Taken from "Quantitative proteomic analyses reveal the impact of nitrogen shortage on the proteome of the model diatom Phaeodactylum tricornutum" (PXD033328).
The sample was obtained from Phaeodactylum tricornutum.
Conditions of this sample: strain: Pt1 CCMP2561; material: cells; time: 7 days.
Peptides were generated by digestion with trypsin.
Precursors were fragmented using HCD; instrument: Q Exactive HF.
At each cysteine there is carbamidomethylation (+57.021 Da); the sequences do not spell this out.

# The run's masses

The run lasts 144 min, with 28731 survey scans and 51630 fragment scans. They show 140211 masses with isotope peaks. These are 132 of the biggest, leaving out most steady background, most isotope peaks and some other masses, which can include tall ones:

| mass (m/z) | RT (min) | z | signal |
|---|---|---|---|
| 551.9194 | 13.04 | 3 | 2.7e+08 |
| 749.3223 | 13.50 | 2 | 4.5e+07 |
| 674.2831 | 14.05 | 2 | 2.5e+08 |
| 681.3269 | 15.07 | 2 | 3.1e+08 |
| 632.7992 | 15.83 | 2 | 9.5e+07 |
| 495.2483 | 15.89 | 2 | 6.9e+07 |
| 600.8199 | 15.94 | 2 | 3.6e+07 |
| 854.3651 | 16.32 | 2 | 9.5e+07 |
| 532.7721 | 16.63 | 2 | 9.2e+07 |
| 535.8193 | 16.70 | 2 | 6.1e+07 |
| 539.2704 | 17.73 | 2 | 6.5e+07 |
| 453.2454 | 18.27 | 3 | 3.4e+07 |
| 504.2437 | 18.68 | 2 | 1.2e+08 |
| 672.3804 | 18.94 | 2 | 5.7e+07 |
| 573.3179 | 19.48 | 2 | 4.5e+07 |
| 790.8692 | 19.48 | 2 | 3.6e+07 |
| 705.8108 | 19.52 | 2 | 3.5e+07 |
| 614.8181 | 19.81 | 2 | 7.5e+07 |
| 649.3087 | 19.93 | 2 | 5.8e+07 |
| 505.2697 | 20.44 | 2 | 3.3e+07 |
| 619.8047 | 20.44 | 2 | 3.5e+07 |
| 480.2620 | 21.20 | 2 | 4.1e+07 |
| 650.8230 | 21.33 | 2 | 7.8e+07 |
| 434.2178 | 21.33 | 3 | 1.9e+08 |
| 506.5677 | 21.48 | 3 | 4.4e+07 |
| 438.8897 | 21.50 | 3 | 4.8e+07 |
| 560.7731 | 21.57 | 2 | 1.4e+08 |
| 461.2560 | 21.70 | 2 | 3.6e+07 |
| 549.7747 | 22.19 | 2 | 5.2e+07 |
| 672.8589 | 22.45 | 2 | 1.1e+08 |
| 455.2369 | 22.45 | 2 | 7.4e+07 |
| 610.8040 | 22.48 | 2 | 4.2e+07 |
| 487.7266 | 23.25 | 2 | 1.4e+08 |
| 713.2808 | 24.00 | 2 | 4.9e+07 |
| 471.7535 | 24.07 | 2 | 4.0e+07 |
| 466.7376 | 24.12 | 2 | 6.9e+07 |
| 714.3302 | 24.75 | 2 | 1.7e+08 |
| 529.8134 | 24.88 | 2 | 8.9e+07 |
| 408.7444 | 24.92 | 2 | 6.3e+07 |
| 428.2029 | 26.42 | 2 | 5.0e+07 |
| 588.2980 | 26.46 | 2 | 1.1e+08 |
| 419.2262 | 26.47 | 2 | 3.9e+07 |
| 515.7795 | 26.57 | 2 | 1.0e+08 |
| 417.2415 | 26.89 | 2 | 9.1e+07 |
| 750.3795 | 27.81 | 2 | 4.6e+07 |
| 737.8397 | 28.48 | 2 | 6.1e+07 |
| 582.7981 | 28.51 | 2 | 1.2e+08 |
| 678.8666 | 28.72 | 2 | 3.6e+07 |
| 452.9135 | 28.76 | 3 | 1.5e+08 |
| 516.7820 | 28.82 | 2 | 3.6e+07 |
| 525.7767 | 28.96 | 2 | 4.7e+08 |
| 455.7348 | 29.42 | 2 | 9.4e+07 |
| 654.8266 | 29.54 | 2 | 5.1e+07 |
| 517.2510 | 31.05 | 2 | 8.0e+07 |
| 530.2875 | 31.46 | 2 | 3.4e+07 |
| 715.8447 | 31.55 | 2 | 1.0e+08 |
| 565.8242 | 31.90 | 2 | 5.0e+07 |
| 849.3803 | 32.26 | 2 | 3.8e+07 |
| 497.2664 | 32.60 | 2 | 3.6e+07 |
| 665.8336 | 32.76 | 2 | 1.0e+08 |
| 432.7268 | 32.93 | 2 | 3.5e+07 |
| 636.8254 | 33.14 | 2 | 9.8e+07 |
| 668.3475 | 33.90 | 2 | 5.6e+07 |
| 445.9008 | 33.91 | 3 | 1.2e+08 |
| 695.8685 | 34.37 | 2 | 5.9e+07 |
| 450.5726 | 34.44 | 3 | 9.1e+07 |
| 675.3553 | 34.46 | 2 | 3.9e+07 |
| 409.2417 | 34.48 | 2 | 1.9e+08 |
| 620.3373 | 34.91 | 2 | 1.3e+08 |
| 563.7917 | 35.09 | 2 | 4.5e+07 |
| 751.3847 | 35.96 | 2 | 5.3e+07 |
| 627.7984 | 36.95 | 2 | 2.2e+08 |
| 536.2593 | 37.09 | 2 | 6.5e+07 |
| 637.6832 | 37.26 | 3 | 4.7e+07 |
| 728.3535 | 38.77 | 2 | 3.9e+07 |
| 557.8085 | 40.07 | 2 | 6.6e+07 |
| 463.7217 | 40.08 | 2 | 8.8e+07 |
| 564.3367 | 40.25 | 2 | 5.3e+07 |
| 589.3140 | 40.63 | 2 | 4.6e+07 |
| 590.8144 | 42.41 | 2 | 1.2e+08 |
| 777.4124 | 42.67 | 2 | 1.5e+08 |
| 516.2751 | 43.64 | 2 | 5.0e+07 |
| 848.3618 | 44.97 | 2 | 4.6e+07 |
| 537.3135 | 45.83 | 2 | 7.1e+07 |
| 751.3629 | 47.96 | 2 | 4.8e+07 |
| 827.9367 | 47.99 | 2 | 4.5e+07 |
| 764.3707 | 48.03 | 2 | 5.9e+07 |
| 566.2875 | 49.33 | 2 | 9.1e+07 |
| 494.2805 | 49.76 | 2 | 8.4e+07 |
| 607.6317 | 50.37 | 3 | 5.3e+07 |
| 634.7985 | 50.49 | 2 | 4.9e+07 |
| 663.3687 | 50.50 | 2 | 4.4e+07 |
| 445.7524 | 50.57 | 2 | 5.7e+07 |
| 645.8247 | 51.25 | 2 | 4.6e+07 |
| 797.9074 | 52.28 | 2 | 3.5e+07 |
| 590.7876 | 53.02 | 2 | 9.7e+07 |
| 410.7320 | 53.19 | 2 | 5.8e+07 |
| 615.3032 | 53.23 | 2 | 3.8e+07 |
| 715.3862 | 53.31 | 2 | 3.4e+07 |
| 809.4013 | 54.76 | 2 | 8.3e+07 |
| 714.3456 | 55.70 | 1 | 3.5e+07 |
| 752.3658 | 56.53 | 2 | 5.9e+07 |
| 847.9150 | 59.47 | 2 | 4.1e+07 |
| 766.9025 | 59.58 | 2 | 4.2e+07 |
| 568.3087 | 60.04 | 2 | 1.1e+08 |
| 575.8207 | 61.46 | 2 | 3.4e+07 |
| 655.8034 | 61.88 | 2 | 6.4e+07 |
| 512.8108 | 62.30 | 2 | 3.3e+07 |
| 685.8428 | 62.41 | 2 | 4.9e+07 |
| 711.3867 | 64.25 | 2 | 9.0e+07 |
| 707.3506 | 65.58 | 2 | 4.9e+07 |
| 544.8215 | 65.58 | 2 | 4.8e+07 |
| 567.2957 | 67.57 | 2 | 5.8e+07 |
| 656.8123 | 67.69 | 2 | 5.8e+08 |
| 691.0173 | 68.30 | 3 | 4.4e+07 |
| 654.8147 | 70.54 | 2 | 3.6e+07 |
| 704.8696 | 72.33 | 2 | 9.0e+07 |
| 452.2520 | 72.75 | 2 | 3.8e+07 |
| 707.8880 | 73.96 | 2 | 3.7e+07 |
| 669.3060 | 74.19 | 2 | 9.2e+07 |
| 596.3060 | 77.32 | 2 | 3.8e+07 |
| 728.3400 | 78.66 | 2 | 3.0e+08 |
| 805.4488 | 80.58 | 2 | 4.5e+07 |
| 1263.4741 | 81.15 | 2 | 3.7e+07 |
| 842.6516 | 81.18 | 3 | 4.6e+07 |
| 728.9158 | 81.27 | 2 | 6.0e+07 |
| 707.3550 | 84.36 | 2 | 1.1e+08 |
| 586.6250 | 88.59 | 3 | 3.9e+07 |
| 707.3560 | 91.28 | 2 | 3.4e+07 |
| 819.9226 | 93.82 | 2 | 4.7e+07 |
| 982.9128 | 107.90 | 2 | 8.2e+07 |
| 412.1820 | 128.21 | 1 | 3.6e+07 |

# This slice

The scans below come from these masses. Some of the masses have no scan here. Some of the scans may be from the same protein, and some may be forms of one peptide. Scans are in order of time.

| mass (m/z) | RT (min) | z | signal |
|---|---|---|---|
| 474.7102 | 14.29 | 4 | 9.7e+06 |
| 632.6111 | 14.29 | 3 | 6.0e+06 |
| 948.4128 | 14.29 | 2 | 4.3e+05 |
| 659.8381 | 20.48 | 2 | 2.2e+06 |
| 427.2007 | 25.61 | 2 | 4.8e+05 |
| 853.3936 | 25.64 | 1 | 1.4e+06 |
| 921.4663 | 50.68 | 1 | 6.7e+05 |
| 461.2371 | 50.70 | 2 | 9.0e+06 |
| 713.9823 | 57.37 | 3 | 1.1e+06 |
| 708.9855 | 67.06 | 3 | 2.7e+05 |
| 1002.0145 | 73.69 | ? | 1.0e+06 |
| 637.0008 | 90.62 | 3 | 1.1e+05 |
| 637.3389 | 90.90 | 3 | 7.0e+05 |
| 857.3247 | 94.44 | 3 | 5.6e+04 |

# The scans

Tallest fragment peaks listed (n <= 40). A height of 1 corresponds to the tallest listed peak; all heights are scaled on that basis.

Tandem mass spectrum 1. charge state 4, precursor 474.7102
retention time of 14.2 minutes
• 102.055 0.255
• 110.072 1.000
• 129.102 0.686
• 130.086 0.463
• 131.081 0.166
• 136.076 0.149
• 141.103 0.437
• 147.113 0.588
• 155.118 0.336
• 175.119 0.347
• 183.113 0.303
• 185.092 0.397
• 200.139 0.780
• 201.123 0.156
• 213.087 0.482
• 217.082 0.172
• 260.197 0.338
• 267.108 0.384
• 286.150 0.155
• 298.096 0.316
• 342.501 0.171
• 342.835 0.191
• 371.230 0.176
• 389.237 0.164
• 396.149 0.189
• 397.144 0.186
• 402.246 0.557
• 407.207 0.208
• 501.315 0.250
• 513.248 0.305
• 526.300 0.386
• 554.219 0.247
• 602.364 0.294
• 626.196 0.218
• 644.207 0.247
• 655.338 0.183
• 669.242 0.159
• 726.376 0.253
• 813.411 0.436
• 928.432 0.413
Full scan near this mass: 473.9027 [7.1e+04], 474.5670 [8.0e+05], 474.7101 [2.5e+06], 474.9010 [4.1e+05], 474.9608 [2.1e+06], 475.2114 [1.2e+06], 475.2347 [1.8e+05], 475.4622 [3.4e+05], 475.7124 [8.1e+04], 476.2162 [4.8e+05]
Best hit: NICHGSDSPDSAEHELK (almost certain)
Annotation: 102.055 = imm E; 110.072 = imm H; 129.102 = y1-H2O+; 130.086 = y1-NH3+; 147.113 = y1+; 185.092 = internal SP; 200.139 = a2+; 213.087 = internal PD; 260.197 = y2+; 267.108 = internal EH; 298.096 = internal CH; 342.501 = y9+++; 342.835 = y9+++ iso1; 371.230 = y3-H2O+; 389.237 = y3+; 396.149 = internal EHE; 397.144 = internal HGSD; 407.207 = y7++; 513.248 = y9++; 526.300 = y4+; 655.338 = y5+; 726.376 = y6+; 813.411 = y7+; 928.432 = y8+

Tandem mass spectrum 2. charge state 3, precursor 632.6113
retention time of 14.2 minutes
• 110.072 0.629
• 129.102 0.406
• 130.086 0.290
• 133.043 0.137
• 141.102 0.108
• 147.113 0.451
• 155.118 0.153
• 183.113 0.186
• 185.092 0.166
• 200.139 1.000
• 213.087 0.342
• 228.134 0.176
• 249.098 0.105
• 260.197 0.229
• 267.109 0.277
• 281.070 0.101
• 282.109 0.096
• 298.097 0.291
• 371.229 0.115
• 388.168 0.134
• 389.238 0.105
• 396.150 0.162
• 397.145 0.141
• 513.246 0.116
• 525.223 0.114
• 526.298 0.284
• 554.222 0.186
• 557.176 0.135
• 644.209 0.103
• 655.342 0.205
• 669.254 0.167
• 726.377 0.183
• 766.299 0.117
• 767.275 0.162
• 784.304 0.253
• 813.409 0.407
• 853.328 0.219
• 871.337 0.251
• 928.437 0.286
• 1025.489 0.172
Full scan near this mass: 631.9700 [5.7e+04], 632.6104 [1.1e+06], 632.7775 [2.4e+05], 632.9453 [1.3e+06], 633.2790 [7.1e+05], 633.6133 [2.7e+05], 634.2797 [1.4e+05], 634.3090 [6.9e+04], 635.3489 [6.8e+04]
The same neutral mass as scan 1, in a different charge state and at about the same time. The peaks in common include scan 1's y2+, y3+, y4+, y5+, y6+, y7+, y8+ and y9++.
Best hit: NICHGSDSPDSAEHELK (almost certain)
Annotation: 110.072 = imm H; 129.102 = y1-H2O+; 130.086 = y1-NH3+; 133.043 = imm C(cam); 147.113 = y1+; 185.092 = internal SP; 200.139 = a2+; 213.087 = internal PD; 228.134 = b2+; 249.098 = internal EH-H2O; 260.197 = y2+; 267.109 = internal EH; 298.097 = internal CH; 371.229 = y3-H2O+; 388.168 = b3+; 389.238 = y3+; 396.150 = internal EHE; 397.145 = internal HGSD; 513.246 = y9++; 525.223 = b4+; 526.298 = y4+; 655.342 = y5+; 726.377 = y6+; 766.299 = b7-H2O+; 767.275 = b7-NH3+; 784.304 = b7+; 813.409 = y7+; 853.328 = b8-H2O+; 871.337 = b8+; 928.437 = y8+; 1025.489 = y9+

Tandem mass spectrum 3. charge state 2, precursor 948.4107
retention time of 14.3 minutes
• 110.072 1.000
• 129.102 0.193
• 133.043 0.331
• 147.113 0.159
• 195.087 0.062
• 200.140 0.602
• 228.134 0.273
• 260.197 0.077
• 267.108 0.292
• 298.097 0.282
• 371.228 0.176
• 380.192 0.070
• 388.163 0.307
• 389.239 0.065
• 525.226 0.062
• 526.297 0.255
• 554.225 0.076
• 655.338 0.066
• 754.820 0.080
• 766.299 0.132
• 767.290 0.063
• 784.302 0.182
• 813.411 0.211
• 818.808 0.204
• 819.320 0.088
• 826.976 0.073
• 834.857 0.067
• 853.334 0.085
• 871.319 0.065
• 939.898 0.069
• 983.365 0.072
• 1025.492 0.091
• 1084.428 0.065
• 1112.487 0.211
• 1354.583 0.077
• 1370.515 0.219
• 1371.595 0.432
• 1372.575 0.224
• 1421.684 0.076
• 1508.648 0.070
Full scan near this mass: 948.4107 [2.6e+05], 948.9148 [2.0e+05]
The same neutral mass as scan 1, in a different charge state and at about the same time. The peaks in common include scan 1's y1+, y2+, y3+, y4+, y5+ and y7+.
Best hit: NICHGSDSPDSAEHELK (almost certain)
Annotation: 110.072 = imm H; 129.102 = y1-H2O+; 133.043 = imm C(cam); 147.113 = y1+; 195.087 = internal HG; 200.140 = a2+; 228.134 = b2+; 260.197 = y2+; 267.108 = internal EH; 298.097 = internal CH; 371.228 = y3-H2O+; 380.192 = internal HEL; 388.163 = b3+; 389.239 = y3+; 525.226 = b4+; 526.297 = y4+; 655.338 = y5+; 754.820 = y14++; 766.299 = b7-H2O+; 767.290 = b7-NH3+; 784.302 = b7+; 813.411 = y7+; 818.808 = b15++; 834.857 = y15++; 853.334 = b8-H2O+; 871.319 = b8+; 939.898 = precursor-NH3++; 1025.492 = y9+; 1354.583 = y13-NH3+; 1370.515 = b13+; 1371.595 = y13+; 1508.648 = y14+

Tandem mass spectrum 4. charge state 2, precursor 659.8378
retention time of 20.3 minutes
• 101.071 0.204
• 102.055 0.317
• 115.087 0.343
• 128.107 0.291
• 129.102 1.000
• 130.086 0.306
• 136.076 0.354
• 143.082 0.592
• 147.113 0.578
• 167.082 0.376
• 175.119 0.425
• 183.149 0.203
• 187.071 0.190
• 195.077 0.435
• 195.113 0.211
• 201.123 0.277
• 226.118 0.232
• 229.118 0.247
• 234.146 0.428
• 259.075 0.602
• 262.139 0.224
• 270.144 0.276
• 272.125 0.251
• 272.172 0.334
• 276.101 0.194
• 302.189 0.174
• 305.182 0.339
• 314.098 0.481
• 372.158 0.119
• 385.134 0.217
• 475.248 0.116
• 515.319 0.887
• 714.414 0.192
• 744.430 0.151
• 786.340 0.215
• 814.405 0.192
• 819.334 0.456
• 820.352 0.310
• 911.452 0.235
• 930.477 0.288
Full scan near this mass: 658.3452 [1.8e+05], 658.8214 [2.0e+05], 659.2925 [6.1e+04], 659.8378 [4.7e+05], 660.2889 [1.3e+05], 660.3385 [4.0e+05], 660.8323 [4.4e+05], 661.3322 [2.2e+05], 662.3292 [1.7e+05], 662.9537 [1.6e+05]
Best hit: QM(+15.99)LGETQPLASK (almost certain)
Annotation: 101.071 = a1+; 102.055 = imm E; 129.102 = y1-H2O+; 130.086 = y1-NH3+; 147.113 = y1+; 234.146 = y2+; 259.075 = b2-NH3+; 276.101 = b2+; 305.182 = y3+; 372.158 = b3-NH3+; 515.319 = y5+; 744.430 = y7+; 786.340 = b7-H2O+

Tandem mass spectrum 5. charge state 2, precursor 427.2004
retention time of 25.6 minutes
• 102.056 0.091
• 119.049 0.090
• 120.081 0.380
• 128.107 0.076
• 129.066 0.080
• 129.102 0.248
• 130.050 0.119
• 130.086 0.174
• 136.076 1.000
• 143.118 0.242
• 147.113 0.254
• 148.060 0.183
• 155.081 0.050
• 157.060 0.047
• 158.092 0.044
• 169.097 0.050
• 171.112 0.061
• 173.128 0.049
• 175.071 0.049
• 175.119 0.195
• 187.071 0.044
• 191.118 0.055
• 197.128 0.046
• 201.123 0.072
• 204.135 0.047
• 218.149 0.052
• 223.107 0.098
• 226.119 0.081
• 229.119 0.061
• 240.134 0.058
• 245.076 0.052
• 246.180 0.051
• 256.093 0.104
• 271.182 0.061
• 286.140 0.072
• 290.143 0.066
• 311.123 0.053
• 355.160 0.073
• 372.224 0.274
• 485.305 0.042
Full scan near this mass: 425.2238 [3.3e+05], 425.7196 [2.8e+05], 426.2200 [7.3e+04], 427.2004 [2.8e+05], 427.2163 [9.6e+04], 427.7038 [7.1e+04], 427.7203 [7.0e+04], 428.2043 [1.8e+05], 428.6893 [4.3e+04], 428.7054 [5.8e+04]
Best hit: AVDASVYE (highly likely)
Annotation: 102.056 = imm E; 130.050 = y1-H2O+; 136.076 = imm Y; 143.118 = a2+; 148.060 = y1+; 171.112 = b2+; 286.140 = b3+; 311.123 = y2+

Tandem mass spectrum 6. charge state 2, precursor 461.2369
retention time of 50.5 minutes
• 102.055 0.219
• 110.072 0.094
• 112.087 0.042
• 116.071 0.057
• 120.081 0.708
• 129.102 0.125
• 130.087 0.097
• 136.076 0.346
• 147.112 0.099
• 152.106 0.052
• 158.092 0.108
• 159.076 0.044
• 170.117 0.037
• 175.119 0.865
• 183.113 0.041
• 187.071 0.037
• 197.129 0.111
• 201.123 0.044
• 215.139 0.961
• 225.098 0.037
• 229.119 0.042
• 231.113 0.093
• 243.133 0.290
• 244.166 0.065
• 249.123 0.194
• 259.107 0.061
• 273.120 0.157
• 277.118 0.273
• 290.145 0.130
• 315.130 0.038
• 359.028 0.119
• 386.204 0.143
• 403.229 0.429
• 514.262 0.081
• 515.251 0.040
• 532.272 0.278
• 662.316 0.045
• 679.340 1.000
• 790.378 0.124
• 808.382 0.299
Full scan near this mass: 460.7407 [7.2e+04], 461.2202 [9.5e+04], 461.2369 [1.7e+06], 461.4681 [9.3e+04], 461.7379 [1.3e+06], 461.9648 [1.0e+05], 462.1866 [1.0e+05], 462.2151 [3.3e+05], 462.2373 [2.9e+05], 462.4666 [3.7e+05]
Best hit: LEFELDR (almost certain)
Annotation: 102.055 = imm E; 112.087 = imm R-NH3; 120.081 = imm F; 158.092 = y1-NH3+; 175.119 = y1+; 201.123 = internal LD-CO; 215.139 = a2+; 229.119 = internal LD; 243.133 = b2+; 249.123 = internal EF-CO; 259.107 = internal EF-H2O; 273.120 = y2-NH3+; 277.118 = internal EF; 290.145 = y2+; 386.204 = y3-NH3+; 403.229 = y3+; 514.262 = y4-H2O+; 532.272 = y4+; 662.316 = y5-NH3+; 679.340 = y5+; 790.378 = y6-H2O+; 808.382 = y6+

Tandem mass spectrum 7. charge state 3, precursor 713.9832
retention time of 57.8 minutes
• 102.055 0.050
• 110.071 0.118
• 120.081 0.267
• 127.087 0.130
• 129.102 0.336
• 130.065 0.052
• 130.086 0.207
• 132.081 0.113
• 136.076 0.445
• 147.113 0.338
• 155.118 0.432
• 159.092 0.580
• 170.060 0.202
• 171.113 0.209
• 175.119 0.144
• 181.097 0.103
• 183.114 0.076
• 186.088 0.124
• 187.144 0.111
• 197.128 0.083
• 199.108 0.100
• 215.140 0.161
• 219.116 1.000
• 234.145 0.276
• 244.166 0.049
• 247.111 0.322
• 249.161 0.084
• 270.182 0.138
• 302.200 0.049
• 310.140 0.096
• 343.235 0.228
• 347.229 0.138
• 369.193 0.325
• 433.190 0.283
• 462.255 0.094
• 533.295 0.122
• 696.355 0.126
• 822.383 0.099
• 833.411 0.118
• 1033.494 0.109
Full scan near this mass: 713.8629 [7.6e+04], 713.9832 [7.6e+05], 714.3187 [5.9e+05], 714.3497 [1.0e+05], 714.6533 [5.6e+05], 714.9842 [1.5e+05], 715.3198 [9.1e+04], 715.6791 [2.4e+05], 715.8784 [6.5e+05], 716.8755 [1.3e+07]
Best hit: M(+15.99)VWPTEEM(+15.99)AAEHYADLSK (almost certain)
Annotation: 102.055 = imm E; 110.071 = imm H; 129.102 = y1-H2O+; 130.086 = y1-NH3+; 136.076 = imm Y; 147.113 = y1+; 159.092 = imm W; 171.113 = internal PT-CO; 181.097 = internal PT-H2O; 183.114 = b2-CH4SO+; 199.108 = internal PT; 219.116 = a2+; 234.145 = y2+; 247.111 = b2+; 347.229 = y3+; 369.193 = b3-CH4SO+; 433.190 = b3+; 462.255 = y4+; 533.295 = y5+; 696.355 = y6+; 833.411 = y7+; 1033.494 = y9+

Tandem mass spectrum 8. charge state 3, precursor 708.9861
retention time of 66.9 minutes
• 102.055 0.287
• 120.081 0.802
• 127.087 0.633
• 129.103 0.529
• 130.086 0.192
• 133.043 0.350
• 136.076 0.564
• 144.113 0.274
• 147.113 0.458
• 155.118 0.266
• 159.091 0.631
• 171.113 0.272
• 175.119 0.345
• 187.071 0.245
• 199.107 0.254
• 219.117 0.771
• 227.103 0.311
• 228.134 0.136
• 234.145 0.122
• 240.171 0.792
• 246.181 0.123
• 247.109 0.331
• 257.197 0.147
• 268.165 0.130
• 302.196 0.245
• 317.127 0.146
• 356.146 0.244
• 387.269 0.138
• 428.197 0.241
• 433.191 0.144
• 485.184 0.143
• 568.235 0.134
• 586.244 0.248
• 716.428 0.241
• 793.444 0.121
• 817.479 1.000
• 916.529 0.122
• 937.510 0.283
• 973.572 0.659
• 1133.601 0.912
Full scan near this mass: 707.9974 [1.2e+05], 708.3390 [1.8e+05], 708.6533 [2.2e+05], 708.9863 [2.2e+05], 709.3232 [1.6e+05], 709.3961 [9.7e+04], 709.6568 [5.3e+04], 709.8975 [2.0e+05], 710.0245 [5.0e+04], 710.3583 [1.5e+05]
Best hit: M(+15.99)VWPTEEMAAEHYADLSK as its M+1 isotope (less likely)
Annotation: 102.055 = imm E; 129.103 = y1-H2O+; 130.086 = y1-NH3+; 136.076 = imm Y; 147.113 = y1+; 159.091 = imm W; 219.117 = a2+; 234.145 = y2+; 247.109 = b2+; 433.191 = b3+

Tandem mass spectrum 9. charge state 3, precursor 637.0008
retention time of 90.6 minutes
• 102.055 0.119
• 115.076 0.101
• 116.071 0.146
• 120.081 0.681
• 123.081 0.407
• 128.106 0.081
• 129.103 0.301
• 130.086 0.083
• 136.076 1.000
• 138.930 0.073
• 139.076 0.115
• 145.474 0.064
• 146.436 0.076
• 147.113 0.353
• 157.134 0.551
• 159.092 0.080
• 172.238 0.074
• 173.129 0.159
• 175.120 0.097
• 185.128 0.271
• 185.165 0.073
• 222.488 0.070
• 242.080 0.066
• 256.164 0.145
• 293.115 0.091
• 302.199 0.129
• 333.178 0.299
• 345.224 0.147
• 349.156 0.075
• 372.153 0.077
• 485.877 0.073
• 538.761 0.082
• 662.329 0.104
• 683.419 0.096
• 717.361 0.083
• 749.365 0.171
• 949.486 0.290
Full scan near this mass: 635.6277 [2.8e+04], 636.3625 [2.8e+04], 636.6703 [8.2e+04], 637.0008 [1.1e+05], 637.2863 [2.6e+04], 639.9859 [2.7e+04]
Best hit: AIALYEQAVSLSSLEGEK as its M+1 isotope (more likely than not); alternatively AIALYEQ(+0.98)AVSLSSLEGEK (less likely)
Annotation, taking the likeliest candidate: 102.055 = imm E; 129.103 = y1-H2O+; 130.086 = y1-NH3+; 136.076 = imm Y; 147.113 = y1+; 157.134 = a2+; 185.128 = b2+; 256.164 = b3+; 293.115 = internal YE; 333.178 = y3+; 662.329 = y6+; 749.365 = y7+; 949.486 = y9+

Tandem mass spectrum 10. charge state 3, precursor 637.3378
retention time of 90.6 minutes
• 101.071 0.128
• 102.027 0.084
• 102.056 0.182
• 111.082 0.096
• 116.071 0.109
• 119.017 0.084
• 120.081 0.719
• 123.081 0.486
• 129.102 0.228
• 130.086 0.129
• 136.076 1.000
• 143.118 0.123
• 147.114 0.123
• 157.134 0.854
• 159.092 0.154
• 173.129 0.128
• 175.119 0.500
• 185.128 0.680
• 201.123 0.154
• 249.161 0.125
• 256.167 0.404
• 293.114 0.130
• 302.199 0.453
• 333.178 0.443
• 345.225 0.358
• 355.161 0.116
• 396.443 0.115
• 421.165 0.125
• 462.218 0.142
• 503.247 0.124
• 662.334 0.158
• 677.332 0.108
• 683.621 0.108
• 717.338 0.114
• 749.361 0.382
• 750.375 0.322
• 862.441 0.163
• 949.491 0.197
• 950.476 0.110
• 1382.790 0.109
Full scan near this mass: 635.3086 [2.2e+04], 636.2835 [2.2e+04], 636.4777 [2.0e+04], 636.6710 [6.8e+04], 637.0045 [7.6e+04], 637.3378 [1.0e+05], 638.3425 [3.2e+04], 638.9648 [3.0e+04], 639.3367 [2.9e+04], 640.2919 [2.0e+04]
Best hit: AIALYEQAVSLSSLEGEK as its M+2 isotope (almost certain)
Annotation: 101.071 = imm Q; 102.056 = imm E; 129.102 = y1-H2O+; 130.086 = y1-NH3+; 136.076 = imm Y; 147.114 = y1+; 157.134 = a2+; 173.129 = internal SL-CO; 185.128 = b2+; 201.123 = internal SL; 256.167 = b3+; 293.114 = internal YE; 333.178 = y3+; 462.218 = y4+; 662.334 = y6+; 749.361 = y7+; 862.441 = y8+; 949.491 = y9+

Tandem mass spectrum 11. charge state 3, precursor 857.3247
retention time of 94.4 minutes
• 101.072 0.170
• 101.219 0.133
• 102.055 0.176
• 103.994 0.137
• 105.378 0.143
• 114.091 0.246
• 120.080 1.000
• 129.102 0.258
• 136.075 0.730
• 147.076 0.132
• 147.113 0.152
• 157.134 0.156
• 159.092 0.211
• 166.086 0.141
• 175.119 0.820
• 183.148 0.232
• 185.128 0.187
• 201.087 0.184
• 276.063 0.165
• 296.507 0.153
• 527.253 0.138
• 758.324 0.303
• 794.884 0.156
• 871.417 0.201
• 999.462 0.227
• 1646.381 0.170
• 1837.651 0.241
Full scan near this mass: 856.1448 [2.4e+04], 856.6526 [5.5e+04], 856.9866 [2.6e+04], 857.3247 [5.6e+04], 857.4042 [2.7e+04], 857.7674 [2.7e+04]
Best hit: not identified

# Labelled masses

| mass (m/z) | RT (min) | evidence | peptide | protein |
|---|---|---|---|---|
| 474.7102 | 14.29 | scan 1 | NICHGSDSPDSAEHELK | NDK3 |
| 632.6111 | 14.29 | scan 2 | NICHGSDSPDSAEHELK | NDK3 |
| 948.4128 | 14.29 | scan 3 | NICHGSDSPDSAEHELK | NDK3 |
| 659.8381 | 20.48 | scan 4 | QM(+15.99)LGETQPLASK | NDK3 |
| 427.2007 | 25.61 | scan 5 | AVDASVYE | NDK3 |
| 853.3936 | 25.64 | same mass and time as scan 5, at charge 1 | AVDASVYE | NDK3 |
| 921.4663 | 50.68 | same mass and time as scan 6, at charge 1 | LEFELDR | Uncharacterized protein (B5Y3J3) |
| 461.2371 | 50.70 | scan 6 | LEFELDR | Uncharacterized protein (B5Y3J3) |
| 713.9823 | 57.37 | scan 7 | M(+15.99)VWPTEEM(+15.99)AAEHYADLSK | NDK3 |
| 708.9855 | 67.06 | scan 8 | M(+15.99)VWPTEEMAAEHYADLSK as its M+1 isotope (only a guess) | NDK3, if the peptide is right |
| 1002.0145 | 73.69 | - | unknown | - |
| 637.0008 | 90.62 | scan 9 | AIALYEQAVSLSSLEGEK as its M+1 isotope (uncertain) | Uncharacterized protein (B5Y3J3) |
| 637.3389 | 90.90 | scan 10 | AIALYEQAVSLSSLEGEK as its M+2 isotope | Uncharacterized protein (B5Y3J3) |
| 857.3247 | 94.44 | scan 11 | unknown | - |

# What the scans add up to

- Scans 1, 2, 3, 4, 5 and 7: 4 peptides of Nucleoside diphosphate kinase (NDK3, B7FR80). These scans cover residues 106-123, 155-166, 181-197 and 210-217 of its 217 residues. Scan 8 may belong here too.
- Scans 6, 9 and 10: 2 peptides of Uncharacterized protein (PHATR_46709, B5Y3J3). These scans cover residues 106-130 of its 948 residues.